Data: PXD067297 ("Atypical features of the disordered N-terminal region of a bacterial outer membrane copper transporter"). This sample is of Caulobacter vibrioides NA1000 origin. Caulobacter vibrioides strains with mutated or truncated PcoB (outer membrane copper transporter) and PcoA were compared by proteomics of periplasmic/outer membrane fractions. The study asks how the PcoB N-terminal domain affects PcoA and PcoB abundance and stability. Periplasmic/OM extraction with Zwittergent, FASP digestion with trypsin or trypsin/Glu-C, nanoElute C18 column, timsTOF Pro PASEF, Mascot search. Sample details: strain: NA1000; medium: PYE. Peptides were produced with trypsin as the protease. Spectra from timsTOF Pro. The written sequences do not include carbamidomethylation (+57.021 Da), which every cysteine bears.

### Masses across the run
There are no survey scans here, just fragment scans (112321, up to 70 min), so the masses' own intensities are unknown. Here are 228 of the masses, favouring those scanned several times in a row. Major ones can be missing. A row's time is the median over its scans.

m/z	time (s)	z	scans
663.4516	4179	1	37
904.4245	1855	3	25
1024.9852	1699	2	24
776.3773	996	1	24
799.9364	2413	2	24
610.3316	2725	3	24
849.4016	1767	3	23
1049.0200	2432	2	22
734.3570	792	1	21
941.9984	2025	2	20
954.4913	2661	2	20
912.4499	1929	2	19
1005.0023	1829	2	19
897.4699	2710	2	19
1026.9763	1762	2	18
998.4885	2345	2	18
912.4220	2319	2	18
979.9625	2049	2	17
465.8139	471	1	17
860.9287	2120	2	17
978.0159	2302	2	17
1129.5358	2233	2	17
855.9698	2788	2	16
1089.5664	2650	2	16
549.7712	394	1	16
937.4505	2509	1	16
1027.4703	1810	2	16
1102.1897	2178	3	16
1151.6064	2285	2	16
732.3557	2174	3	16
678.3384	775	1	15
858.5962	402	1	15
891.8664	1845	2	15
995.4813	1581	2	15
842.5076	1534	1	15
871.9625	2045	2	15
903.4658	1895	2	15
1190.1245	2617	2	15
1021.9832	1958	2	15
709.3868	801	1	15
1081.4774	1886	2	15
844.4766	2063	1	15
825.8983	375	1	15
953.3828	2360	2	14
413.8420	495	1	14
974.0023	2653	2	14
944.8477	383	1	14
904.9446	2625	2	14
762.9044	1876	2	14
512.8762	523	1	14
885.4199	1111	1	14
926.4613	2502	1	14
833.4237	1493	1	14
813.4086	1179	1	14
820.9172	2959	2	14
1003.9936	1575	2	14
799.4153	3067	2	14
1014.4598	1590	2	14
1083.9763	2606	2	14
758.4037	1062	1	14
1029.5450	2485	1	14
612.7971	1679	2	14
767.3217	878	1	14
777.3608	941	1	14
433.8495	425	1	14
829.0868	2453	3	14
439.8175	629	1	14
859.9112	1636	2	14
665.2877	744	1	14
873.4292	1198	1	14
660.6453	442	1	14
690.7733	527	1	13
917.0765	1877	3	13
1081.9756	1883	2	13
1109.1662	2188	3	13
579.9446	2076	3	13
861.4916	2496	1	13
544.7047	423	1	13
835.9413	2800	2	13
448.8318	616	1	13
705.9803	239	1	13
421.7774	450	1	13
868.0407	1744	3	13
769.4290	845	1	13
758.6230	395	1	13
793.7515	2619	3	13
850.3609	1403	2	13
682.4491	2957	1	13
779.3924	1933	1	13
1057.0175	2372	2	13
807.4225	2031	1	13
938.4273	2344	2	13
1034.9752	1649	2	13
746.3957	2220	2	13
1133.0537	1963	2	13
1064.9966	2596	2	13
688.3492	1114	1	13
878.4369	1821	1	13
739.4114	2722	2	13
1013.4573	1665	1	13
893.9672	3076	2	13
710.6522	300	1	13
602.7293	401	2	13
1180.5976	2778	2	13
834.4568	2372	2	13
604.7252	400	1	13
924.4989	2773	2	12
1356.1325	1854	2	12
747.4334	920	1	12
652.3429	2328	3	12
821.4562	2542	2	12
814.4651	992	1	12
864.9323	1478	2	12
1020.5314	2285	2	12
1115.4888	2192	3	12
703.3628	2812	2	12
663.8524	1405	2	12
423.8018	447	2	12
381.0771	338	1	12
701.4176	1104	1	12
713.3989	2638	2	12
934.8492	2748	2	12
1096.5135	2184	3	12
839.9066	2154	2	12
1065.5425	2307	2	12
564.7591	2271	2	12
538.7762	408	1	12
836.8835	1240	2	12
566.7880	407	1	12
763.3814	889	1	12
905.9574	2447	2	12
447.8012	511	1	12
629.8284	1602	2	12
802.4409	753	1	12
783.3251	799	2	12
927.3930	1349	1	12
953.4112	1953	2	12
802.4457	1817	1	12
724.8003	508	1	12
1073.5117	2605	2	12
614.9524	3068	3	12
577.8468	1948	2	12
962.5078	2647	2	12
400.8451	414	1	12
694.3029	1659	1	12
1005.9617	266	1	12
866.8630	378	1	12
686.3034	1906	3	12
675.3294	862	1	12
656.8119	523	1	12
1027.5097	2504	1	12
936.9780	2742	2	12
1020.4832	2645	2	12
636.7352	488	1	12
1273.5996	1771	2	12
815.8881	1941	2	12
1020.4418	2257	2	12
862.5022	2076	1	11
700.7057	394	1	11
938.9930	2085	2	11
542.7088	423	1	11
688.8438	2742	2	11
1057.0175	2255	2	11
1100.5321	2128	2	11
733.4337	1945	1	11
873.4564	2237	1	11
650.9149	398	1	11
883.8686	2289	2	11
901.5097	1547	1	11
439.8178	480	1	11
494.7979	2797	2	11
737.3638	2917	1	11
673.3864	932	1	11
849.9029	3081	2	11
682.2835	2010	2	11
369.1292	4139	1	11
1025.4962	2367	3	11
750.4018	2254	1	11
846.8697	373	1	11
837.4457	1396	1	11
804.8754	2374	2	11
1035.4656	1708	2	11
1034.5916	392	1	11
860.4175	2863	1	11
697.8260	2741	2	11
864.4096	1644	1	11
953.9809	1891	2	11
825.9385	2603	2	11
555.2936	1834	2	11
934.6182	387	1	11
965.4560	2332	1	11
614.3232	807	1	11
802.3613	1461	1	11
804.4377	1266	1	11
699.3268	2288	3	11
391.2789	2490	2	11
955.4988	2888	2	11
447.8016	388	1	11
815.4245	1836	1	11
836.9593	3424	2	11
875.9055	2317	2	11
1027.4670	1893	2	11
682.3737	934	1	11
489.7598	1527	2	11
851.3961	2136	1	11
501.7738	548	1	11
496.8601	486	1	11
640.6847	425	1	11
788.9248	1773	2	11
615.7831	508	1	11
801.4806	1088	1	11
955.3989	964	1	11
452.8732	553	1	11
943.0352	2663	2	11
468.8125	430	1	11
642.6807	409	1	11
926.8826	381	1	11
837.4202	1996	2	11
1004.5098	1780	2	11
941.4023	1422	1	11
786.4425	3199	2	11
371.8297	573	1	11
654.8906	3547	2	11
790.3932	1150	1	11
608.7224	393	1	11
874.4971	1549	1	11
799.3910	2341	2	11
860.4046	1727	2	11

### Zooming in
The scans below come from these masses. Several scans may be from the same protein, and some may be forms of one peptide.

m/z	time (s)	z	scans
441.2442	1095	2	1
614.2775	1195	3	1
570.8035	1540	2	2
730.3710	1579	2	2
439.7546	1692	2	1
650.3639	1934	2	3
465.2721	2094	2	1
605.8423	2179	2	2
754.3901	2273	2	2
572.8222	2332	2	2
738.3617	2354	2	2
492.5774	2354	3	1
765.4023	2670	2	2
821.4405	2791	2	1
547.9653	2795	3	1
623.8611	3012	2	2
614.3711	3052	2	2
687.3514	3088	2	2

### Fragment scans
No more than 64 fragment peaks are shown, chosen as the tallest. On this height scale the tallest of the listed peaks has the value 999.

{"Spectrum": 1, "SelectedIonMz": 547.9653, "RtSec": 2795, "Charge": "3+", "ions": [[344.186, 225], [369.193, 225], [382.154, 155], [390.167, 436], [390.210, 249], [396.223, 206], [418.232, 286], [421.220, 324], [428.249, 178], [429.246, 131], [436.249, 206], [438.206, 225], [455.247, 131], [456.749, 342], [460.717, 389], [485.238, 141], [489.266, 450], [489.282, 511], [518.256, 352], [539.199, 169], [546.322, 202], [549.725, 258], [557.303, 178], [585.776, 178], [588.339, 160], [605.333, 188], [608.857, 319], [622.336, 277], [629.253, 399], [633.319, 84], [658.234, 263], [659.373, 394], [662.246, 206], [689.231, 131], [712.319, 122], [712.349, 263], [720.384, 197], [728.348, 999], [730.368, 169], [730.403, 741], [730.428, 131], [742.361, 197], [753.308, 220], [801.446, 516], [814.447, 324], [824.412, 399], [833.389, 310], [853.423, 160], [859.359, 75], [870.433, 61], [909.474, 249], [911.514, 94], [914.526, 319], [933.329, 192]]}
Top hit: VQDLGSQIAAAVAGDVK
Probability correct: 0.90
Not ruled out: nothing close
Annotation: y3-NH3 = 344.19, y4 = 418.23, y5 = 489.27, y6 = 588.34, y7 = 659.37, b7 = 728.35, y8 = 730.40, y9 = 801.45, b8-NH3 = 824.41, y10 = 914.53

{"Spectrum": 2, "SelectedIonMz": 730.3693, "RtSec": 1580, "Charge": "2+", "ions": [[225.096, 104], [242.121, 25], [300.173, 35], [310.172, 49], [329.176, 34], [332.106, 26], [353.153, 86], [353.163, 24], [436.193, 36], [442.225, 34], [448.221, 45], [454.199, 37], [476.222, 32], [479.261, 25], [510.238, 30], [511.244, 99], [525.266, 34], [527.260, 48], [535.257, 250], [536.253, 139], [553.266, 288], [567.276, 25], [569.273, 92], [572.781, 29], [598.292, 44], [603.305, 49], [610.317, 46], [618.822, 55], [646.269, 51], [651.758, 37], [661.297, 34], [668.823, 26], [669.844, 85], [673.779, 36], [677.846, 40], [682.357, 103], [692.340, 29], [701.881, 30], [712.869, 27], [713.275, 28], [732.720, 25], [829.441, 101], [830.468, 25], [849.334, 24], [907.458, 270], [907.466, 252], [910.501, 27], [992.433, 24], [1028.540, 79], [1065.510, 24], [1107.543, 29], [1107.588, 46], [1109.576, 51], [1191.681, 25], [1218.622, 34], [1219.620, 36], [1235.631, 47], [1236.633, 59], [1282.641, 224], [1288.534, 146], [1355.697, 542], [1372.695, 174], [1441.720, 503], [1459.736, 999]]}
Top hit: SHQTVPQIGAMYK
Probability correct: 0.99
Not ruled out: nothing close
Annotation: b2 = 225.10, y2 = 310.17, int(QTV) = 329.18, b3 = 353.15, b4-H2O = 436.19, b4 = 454.20, b5-H2O = 535.26, b5-NH3 = 536.25, b5 = 553.27, b11-NH3++ = 567.28, y5 = 569.27, int(PQIGAM) = 598.29, y12-H2O++ = 677.85, y6 = 682.36, y8 = 907.47, y10 = 1107.59, y11-NH3 = 1218.62, y11-NH3 isotope = 1219.62, y11 = 1235.63, y11 isotope = 1236.63, y12 = 1372.70

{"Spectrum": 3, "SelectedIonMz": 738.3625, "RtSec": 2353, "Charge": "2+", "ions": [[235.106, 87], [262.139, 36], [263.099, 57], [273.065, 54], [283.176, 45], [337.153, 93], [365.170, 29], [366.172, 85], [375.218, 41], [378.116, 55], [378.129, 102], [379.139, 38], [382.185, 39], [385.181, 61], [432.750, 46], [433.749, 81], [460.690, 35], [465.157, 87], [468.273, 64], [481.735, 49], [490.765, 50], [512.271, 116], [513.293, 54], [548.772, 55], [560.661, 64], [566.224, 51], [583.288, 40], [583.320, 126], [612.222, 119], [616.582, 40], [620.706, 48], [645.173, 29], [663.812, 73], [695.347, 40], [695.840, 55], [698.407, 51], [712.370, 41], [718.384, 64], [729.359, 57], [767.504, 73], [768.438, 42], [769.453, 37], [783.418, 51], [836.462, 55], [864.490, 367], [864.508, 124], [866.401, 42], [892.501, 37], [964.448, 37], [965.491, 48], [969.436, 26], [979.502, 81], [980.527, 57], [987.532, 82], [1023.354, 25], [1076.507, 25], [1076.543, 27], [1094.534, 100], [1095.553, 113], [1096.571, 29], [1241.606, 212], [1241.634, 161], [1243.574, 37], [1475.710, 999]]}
Top hit: SFFDDPALAHLDK
Probability correct: 0.99
Not ruled out: nothing close
Annotation: b2 = 235.11, y2 = 262.14, int(HLD) = 366.17, y3 = 375.22, int(FDD) = 378.13, y8++ = 432.75, y4 = 512.27, y5 = 583.32, b5 = 612.22, p-H2O++ = 729.36, y8 = 864.49, b9 = 964.45, y9 = 979.50, y10-H2O = 1076.54, y10 = 1094.53, y11 = 1241.61, p = 1475.71

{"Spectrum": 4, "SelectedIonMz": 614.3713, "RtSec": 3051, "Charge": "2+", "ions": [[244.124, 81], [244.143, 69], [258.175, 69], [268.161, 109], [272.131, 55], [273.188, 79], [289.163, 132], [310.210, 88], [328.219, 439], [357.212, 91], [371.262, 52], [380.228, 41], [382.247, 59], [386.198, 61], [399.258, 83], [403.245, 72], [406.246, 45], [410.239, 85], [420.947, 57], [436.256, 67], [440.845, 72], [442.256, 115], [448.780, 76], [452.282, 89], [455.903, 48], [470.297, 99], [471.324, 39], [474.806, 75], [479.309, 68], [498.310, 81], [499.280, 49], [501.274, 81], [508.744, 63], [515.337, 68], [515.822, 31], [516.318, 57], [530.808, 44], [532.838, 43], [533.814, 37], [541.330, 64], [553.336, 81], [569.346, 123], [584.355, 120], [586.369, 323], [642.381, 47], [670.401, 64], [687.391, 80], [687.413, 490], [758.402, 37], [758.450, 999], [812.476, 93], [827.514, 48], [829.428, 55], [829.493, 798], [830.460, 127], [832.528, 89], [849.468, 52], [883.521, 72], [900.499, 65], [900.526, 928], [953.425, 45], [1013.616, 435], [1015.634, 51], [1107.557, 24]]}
Top hit: TILAAATAILNR
Probability correct: 0.99
Not ruled out: nothing close
Annotation: y2-NH3 = 272.13, y2 = 289.16, b3-H2O = 310.21, b3 = 328.22, int(ATAI) = 357.21, a4 = 371.26, b4 = 399.26, y8-H2O++ = 406.25, y9-NH3++ = 442.26, b5-H2O = 452.28, b5 = 470.30, y4-NH3 = 498.31, y4 = 515.34, b6 = 541.33, y5-NH3 = 569.35, y5 = 586.37, b7 = 642.38, y6-NH3 = 670.40, y6 = 687.41, y7 = 758.45, y8-NH3 = 812.48, y8 = 829.49, y9 = 900.53, y10 = 1013.62

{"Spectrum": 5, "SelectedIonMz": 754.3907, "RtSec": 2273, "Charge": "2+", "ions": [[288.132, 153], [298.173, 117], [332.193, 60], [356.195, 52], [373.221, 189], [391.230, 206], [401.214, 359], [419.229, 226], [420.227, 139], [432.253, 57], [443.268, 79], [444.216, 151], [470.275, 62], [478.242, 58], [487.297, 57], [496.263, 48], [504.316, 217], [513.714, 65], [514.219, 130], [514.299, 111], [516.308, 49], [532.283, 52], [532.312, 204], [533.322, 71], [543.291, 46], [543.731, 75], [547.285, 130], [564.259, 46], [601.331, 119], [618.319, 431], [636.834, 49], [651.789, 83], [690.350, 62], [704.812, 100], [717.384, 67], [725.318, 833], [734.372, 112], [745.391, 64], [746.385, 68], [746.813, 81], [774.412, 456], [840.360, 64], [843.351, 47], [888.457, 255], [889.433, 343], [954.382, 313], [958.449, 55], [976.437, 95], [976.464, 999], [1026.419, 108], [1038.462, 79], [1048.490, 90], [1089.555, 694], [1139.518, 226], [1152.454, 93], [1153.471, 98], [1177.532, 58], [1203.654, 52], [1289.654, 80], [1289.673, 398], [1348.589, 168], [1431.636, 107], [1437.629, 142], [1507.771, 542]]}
Top hit: FASIISDGVADGSIR
Probability correct: 0.99
Not ruled out: nothing close
Annotation: b3-H2O = 288.13, a4 = 391.23, b4-H2O = 401.21, b4 = 419.23, y4 = 432.25, a5 = 504.32, b5-H2O = 514.30, b5 = 532.31, y5 = 547.29, b6-H2O = 601.33, y6 = 618.32, y13-NH3++ = 636.83, y7 = 717.38, b7 = 734.37, p-H2O++ = 745.39, y8 = 774.41, y9 = 889.43, y10-H2O = 958.45, y10 = 976.46, y11 = 1089.56, y13 = 1289.67, p = 1507.77

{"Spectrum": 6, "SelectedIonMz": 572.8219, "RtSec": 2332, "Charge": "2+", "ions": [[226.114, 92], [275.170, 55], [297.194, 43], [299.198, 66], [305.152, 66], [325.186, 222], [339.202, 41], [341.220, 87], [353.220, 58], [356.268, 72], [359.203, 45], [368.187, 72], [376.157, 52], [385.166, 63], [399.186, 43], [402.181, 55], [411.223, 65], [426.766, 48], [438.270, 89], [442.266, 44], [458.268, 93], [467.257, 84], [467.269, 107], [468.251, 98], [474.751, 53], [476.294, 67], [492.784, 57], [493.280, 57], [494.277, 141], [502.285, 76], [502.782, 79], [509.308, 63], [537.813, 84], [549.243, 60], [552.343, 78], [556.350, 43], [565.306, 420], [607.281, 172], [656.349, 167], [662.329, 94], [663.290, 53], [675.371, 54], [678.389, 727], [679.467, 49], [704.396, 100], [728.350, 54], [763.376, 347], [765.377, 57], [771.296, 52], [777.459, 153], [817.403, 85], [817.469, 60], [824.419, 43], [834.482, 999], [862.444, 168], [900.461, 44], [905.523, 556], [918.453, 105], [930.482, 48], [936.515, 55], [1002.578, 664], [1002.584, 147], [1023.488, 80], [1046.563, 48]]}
Top hit: AAPAGVLATAFR
Probability correct: 0.99
Not ruled out: nothing close
Annotation: int(PAGV) = 325.19, int(AGVL) = 341.22, b5 = 368.19, int(PAGVL) = 438.27, b6 = 467.26, y10-H2O++ = 492.78, y10-NH3++ = 493.28, y4 = 494.28, int(PAGVLA) = 509.31, y5 = 565.31, y6 = 678.39, y7 = 777.46, y8-NH3 = 817.47, y8 = 834.48, y9 = 905.52, y10 = 1002.58

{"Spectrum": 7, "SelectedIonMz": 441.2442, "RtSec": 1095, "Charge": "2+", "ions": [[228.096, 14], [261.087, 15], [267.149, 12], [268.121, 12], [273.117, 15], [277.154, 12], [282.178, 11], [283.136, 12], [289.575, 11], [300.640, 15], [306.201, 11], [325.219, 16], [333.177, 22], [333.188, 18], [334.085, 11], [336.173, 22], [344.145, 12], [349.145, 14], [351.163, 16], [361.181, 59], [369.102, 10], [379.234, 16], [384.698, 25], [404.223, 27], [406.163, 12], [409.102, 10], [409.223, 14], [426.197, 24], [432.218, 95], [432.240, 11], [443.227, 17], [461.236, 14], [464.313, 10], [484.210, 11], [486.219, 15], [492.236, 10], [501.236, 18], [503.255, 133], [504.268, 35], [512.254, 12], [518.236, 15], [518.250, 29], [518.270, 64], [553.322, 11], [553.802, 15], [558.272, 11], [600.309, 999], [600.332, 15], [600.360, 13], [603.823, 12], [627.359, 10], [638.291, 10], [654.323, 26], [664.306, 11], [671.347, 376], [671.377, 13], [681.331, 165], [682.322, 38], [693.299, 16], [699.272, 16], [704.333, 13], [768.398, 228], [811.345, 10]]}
Top hit: IPAPAAADR
Probability correct: 0.99
Not ruled out: nothing close
Annotation: y2-NH3 = 273.12, b3 = 282.18, y7++ = 336.17, y3 = 361.18, b4 = 379.23, y8++ = 384.70, int(PAAAD) = 426.20, y4 = 432.22, p-H2O++ = 432.24, y5 = 503.26, y6 = 600.31, y7-NH3 = 654.32, y7 = 671.35, y8 = 768.40

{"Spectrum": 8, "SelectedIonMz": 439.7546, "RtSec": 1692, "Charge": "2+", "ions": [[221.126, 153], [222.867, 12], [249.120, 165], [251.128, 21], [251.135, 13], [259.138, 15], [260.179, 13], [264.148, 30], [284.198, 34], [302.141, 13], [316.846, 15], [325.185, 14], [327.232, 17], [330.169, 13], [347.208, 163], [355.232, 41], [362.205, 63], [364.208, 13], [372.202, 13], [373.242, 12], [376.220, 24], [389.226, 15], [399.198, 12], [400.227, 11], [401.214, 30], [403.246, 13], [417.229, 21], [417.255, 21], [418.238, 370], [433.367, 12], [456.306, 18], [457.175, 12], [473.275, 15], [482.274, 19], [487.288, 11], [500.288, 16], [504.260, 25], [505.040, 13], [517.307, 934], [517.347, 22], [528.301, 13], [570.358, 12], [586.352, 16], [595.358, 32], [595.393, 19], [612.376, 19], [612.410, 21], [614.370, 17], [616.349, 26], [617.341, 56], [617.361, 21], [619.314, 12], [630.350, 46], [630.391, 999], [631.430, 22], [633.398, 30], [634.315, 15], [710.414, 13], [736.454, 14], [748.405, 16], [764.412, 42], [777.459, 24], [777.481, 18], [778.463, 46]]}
Top hit: TFLVAATR
Probability correct: 0.99
Not ruled out: nothing close
Annotation: a2 = 221.13, b2 = 249.12, y2-NH3 = 259.14, int(LVA) = 284.20, y3 = 347.21, int(LVAA) = 355.23, b3 = 362.21, y4-H2O = 400.23, y4-NH3 = 401.21, y4 = 418.24, y5-NH3 = 500.29, y5 = 517.31, y6-H2O = 612.38, y6 = 630.39, y7 = 777.46

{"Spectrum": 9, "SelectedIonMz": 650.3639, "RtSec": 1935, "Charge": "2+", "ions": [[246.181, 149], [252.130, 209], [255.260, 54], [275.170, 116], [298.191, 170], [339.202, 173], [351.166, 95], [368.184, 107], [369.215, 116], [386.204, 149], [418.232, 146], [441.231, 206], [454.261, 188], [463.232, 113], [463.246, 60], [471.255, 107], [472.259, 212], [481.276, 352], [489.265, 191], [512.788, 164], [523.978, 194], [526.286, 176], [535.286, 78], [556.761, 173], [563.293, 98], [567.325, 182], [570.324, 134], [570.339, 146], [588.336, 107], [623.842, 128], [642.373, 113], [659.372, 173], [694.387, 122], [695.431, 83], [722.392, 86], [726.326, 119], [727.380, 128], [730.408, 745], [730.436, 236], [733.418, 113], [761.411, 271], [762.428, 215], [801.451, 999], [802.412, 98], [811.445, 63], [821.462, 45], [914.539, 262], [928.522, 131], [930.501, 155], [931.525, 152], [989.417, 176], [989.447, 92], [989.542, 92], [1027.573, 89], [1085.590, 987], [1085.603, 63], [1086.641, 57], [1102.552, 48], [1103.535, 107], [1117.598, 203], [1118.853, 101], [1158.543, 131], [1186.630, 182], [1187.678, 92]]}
Compared with scan 1, the neutral mass is about 342.16 Da lighter. The peaks in common include that scan's y4, y5, y6, y7, y8, y9 and y10.
Top hit: LGSQIAAAVAGDVK
Probability correct: 0.99
Not ruled out: nothing close
Annotation: y2 = 246.18, b4 = 386.20, y4 = 418.23, y5-H2O = 471.26, b5-H2O = 481.28, y5 = 489.27, y11-H2O++ = 512.79, b6 = 570.32, y6 = 588.34, y7 = 659.37, b8-H2O = 694.39, y8 = 730.41, y9 = 801.45, y10 = 914.54, y13 = 1186.63

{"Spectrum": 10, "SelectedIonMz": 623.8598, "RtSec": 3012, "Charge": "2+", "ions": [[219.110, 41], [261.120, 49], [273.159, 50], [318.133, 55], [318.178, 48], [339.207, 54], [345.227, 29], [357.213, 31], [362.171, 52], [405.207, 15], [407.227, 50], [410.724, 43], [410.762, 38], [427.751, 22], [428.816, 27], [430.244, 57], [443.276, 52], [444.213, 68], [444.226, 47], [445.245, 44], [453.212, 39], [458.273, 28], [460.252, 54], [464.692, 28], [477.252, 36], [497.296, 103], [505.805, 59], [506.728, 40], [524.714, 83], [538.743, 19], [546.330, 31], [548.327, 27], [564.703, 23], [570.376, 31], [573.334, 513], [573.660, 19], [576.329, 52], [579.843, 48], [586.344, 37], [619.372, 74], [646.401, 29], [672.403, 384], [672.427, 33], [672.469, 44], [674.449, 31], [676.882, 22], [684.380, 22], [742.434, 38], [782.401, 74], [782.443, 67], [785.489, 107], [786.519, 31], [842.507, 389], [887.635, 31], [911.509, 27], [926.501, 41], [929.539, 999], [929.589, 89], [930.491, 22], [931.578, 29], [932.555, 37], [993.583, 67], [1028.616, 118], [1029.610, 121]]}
Top hit: AFVSGLVLDGLR
Probability correct: 0.99
Not ruled out: nothing close
Annotation: b2 = 219.11, b3 = 318.18, y3 = 345.23, int(VSGL) = 357.21, b4 = 405.21, b5-H2O = 444.23, y4 = 460.25, y10-H2O++ = 505.81, y5 = 573.33, y6 = 672.40, y7 = 785.49, y8 = 842.51, y9 = 929.54, y10 = 1028.62, y10 isotope = 1029.61

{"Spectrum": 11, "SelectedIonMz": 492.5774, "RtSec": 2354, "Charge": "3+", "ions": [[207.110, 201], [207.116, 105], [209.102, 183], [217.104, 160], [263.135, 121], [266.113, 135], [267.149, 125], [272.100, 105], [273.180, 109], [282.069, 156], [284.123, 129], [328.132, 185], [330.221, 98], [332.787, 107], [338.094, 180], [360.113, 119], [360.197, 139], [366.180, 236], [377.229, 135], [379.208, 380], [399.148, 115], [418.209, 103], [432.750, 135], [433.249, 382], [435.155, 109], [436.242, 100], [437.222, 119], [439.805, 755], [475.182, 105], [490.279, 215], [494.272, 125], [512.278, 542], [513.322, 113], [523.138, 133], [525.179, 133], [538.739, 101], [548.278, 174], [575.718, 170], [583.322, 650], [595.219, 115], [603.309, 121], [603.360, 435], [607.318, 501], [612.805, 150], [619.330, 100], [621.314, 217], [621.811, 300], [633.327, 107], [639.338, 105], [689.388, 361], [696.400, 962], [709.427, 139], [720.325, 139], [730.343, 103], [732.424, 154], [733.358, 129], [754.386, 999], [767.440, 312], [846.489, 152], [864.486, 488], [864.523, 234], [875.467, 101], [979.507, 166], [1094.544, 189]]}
Same neutral mass as scan 3, in a different charge state and at about the same time. Recurring here: scan 3's y4, y5, y8, y8++, y9 and y10.
Top hit: SFFDDPALAHLDK
Probability correct: 0.99
Not ruled out: nothing close
Annotation: a2 = 207.11, int(DPA) = 284.12, int(DDPA) = 399.15, y8++ = 432.75, int(FDDP) = 475.18, int(PALAH) = 490.28, y4-H2O = 494.27, y4 = 512.28, y5 = 583.32, int(PALAHL) = 603.36, y11-NH3++ = 612.81, y11++ = 621.31, y11++ isotope = 621.81, y6 = 696.40, y7 = 767.44, y8-H2O = 846.49, y8 = 864.49, y9 = 979.51, y10 = 1094.54

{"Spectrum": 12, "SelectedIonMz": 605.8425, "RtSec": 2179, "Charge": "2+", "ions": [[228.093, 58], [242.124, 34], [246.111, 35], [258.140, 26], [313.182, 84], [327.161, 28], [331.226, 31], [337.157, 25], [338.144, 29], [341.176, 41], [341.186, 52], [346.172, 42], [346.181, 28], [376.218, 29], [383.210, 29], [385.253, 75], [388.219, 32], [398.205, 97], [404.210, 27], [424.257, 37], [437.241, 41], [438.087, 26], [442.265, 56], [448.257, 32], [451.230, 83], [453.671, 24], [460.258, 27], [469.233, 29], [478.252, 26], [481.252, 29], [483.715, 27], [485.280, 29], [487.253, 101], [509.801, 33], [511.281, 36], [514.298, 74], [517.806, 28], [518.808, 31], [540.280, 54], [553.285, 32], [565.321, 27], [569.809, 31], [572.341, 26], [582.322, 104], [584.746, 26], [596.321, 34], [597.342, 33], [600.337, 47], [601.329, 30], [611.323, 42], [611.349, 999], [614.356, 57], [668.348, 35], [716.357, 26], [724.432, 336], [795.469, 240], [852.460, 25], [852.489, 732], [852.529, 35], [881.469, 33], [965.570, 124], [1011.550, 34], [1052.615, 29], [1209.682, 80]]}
Top hit: ASSLGALPEPLR
Probability correct: 0.99
Not ruled out: nothing close
Annotation: b3 = 246.11, b4-H2O = 341.19, y3 = 385.25, b5-H2O = 398.21, int(LPEP) = 437.24, b6-H2O = 469.23, b6 = 487.25, y4 = 514.30, y10-H2O++ = 517.81, a7 = 572.34, b7-H2O = 582.32, b7 = 600.34, y5 = 611.35, y6 = 724.43, y7 = 795.47, y8 = 852.49, y9 = 965.57, y10 = 1052.62

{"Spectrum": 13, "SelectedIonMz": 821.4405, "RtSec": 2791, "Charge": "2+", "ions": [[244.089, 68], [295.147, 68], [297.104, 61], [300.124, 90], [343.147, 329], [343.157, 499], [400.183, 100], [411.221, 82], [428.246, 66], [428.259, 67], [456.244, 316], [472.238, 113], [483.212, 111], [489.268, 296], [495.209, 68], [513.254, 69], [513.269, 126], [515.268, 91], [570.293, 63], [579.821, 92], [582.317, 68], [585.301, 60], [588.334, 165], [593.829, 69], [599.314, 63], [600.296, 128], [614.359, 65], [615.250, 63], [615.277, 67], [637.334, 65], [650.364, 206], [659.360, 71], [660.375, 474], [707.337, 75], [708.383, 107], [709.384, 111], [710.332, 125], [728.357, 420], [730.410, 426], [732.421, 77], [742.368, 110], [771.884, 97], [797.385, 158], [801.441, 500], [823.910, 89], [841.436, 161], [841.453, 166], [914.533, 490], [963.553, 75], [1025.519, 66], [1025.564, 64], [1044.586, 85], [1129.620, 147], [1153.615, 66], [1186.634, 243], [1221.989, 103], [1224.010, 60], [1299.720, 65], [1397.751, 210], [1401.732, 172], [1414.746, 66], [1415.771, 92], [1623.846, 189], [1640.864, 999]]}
The same neutral mass as scan 1, in a different charge state and at about the same time. Shared peaks include that scan's b7, y5, y6, y7, y8, y9 and y10.
Top hit: VQDLGSQIAAAVAGDVK
Probability correct: 0.99
Not ruled out: nothing close
Annotation: b3 = 343.16, a4 = 428.25, b4 = 456.24, y5-NH3 = 472.24, y5 = 489.27, b5 = 513.27, y13-NH3++ = 585.30, y6 = 588.33, y13++ = 593.83, b6 = 600.30, y14++ = 650.36, y7 = 659.36, b7 = 728.36, y8 = 730.41, y9 = 801.44, b8 = 841.44, y10 = 914.53, y11-NH3 = 1025.56, y12 = 1129.62, b12 = 1153.62, y13 = 1186.63, y14 = 1299.72, y15 = 1414.75

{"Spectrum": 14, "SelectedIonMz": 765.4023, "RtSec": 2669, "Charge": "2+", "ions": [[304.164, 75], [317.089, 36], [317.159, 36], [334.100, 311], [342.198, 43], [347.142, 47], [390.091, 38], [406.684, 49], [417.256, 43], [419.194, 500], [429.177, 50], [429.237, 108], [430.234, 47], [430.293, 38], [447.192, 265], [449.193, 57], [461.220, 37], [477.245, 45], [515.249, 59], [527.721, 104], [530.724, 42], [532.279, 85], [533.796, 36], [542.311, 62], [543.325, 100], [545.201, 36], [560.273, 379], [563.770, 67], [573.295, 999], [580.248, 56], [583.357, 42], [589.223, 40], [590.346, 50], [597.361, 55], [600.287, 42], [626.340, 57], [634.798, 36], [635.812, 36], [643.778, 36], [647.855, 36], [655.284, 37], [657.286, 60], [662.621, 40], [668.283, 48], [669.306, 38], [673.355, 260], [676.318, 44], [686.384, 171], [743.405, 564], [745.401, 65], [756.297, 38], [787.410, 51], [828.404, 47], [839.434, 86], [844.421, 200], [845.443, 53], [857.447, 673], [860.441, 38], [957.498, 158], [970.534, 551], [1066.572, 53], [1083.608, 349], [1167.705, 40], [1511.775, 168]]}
Top hit: MSDILLNGLPTAER
Probability correct: 0.99
Not ruled out: nothing close
Annotation: y2 = 304.16, b3 = 334.10, a4 = 419.19, b4-H2O = 429.18, b4 = 447.19, a5 = 532.28, y10-NH3++ = 533.80, y10++ = 542.31, b5 = 560.27, y5 = 573.30, y11-NH3++ = 590.35, y12-NH3++ = 647.86, b6 = 673.36, y6 = 686.38, y7 = 743.41, b7 = 787.41, y8-H2O = 839.43, b8 = 844.42, y8 = 857.45, b9 = 957.50, y9 = 970.53, y10-NH3 = 1066.57, y10 = 1083.61

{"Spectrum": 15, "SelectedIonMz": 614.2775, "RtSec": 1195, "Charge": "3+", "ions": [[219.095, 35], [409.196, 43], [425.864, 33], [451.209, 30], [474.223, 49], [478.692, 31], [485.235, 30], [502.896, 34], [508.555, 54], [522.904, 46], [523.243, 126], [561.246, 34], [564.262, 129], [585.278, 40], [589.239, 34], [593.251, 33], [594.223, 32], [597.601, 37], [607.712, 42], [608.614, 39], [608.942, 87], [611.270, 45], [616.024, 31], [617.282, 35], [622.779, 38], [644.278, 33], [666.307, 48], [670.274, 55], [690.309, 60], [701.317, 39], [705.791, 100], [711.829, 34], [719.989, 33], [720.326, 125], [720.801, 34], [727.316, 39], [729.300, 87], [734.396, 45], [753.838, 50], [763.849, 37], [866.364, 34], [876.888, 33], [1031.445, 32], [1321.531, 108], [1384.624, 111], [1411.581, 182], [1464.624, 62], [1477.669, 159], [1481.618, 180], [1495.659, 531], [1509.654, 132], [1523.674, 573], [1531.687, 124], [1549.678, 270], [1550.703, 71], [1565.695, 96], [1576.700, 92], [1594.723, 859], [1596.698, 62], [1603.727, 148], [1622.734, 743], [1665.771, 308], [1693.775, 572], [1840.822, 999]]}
Top hit: GSFYHHHDDKDALVAE
Probability correct: 0.98
Not ruled out: nothing close
Annotation: y2 = 219.10, p-NH3+++ = 608.61, b11++ = 670.27, b12++ = 705.79, b6 = 729.30, b13-NH3++ = 753.84, b7 = 866.36, b11-H2O = 1321.53, a13 = 1495.66, b13 = 1523.67, y13-H2O = 1531.69, y13 = 1549.68, a14 = 1594.72, b14 = 1622.73, a15 = 1665.77, b15 = 1693.78, p = 1840.82

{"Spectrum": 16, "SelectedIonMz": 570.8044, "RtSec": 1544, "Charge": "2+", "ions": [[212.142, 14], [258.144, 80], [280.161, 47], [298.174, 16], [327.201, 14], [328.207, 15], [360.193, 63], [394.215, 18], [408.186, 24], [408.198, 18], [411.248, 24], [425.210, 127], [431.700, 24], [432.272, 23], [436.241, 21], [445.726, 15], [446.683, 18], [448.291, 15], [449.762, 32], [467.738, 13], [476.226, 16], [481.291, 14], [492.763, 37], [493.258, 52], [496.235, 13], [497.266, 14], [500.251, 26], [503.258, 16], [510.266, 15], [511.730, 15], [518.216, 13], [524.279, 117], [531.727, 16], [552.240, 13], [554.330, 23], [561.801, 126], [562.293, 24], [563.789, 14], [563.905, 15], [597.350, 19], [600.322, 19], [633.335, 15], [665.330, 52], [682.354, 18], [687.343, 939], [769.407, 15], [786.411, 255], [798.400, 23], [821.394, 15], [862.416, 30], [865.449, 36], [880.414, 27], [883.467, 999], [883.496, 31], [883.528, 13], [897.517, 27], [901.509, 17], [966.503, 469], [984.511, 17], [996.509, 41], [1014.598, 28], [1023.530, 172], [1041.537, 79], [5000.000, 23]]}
Top hit: VGTPVYVYSR
Probability correct: 0.99
Not ruled out: nothing close
Annotation: b3 = 258.14, int(TPV) = 298.17, int(PVY) = 360.19, y3-NH3 = 408.19, y3 = 425.21, y8++ = 492.76, y4 = 524.28, p-H2O++ = 561.80, p-NH3++ = 562.29, y5 = 687.34, y6 = 786.41, y7-H2O = 865.45, y7 = 883.47, b9 = 966.50, y8 = 984.51, y9-H2O = 1023.53, y9 = 1041.54

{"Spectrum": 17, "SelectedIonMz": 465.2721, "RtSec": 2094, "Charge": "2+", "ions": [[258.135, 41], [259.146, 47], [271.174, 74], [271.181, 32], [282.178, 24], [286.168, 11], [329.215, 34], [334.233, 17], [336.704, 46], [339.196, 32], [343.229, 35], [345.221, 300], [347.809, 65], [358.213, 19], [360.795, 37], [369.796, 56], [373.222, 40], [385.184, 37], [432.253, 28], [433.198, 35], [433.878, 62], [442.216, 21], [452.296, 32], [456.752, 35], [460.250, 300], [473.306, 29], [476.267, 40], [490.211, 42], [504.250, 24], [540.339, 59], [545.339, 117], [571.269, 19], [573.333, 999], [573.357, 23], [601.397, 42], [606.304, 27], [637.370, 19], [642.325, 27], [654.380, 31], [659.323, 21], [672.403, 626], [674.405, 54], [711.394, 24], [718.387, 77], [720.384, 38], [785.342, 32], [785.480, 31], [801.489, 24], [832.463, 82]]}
Against scan 10, the neutral mass is about 317.18 Da lighter. Recurring here: scan 10's y3, y4, y5, y6 and y7.
Top hit: SGLVLDGLR
Probability correct: 0.99
Not ruled out: nothing close
Annotation: y2-NH3 = 271.17, y6++ = 336.70, y3 = 345.22, p-NH3++ = 456.75, y4 = 460.25, y5 = 573.33, y6-H2O = 654.38, y6 = 672.40, y7 = 785.48

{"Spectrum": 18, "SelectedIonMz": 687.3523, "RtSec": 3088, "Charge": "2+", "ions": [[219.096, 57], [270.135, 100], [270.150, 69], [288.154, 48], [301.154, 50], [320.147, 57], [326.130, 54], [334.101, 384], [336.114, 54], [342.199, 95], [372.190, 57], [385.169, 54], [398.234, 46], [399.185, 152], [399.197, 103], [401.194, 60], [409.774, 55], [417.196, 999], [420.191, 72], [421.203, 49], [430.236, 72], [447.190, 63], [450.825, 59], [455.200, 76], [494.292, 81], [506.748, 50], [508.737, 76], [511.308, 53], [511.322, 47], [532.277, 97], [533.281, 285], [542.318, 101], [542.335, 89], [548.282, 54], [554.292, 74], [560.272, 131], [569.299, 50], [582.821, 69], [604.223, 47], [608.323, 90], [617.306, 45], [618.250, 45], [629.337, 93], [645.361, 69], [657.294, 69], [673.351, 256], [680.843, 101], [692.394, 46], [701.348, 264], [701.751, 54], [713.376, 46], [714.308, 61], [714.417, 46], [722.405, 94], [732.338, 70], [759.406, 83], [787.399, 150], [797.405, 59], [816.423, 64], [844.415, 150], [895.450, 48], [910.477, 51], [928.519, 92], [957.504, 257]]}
Against scan 14, the neutral mass is about 156.10 Da lighter. Recurring here: that scan's b3, b4, b5, b6, b7, b8 and b9. Shifted by that mass: that scan's y5 to 417.20 (y4 here), y8 to 701.35 (y7 here).
Top hit: MSDILLNGLPTAE
Probability correct: 0.99
Not ruled out: nothing close
Annotation: y2 = 219.10, y3 = 320.15, b3 = 334.10, int(DIL) = 342.20, y4-H2O = 399.19, y4 = 417.20, b4 = 447.19, a5 = 532.28, b5 = 560.27, y6-H2O = 569.30, a6 = 645.36, b6 = 673.35, y7 = 701.35, a7 = 759.41, b7 = 787.40, y8-NH3 = 797.41, a8 = 816.42, b8 = 844.42, y9-NH3 = 910.48, b9 = 957.50

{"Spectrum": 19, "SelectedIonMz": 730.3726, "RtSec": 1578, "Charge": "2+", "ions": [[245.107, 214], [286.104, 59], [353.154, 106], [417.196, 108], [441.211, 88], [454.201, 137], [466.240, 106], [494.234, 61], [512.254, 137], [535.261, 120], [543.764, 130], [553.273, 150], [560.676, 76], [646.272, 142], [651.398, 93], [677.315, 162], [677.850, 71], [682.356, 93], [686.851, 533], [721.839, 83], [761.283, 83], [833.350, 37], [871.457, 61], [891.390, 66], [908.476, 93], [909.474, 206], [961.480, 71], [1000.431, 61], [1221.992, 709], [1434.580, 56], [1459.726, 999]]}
Same precursor as scan 2 and at about the same time. Shared peaks include that scan's b3, b4, b5 and y6.
Top hit: SHQTVPQIGAMYK
Probability correct: 0.99
Not ruled out: nothing close
Annotation: b3 = 353.15, y3 = 441.21, b4 = 454.20, int(HQTV) = 466.24, y4 = 512.25, b5-H2O = 535.26, b5 = 553.27, y12-H2O++ = 677.85, y6 = 682.36, y12++ = 686.85, p = 1459.73

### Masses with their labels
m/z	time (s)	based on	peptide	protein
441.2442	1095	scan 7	IPAPAAADR	tRNA/rRNA methyltransferase (A0A0H3C8K3)
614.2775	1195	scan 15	GSFYHHHDDKDALVAE	TetR-family transcriptional regulator (A0A0H3CCR9)
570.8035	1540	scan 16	VGTPVYVYSR	lysA
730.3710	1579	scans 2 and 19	SHQTVPQIGAMYK	uvrB
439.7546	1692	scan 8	TFLVAATR	TetR-family transcriptional regulator (A0A0H3CCR9)
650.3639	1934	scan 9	LGSQIAAAVAGDVK	tRNA/rRNA methyltransferase (A0A0H3C8K3)
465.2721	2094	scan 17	SGLVLDGLR	tRNA/rRNA methyltransferase (A0A0H3C8K3)
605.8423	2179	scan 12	ASSLGALPEPLR	TetR-family transcriptional regulator (A0A0H3CCR9)
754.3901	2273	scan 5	FASIISDGVADGSIR	TetR-family transcriptional regulator (A0A0H3CCR9)
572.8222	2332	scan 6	AAPAGVLATAFR	tRNA/rRNA methyltransferase (A0A0H3C8K3)
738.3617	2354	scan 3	SFFDDPALAHLDK	TetR-family transcriptional regulator (A0A0H3CCR9)
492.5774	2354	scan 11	SFFDDPALAHLDK	TetR-family transcriptional regulator (A0A0H3CCR9)
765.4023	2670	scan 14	MSDILLNGLPTAER	TetR-family transcriptional regulator (A0A0H3CCR9)
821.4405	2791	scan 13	VQDLGSQIAAAVAGDVK	tRNA/rRNA methyltransferase (A0A0H3C8K3)
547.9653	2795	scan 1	VQDLGSQIAAAVAGDVK	tRNA/rRNA methyltransferase (A0A0H3C8K3)
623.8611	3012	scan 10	AFVSGLVLDGLR	tRNA/rRNA methyltransferase (A0A0H3C8K3)
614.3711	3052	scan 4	TILAAATAILNR	TetR-family transcriptional regulator (A0A0H3CCR9)
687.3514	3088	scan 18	MSDILLNGLPTAE	TetR-family transcriptional regulator (A0A0H3CCR9)

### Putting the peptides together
- Scans 1, 6, 7, 9, 10, 13 and 17: 6 peptides of tRNA/rRNA methyltransferase (CCNA_01691, A0A0H3C8K3). These scans cover residues 44-55, 178-198 and 215-231 of its 425 residues.
- Scans 3, 4, 5, 8, 11, 12, 14, 15 and 18: 8 peptides of TetR-family transcriptional regulator (CCNA_03296, A0A0H3CCR9). These scans cover residues 23-34, 147-159, 195-208, 231-238, 262-277, 325-336 and 350-364 of its 411 residues.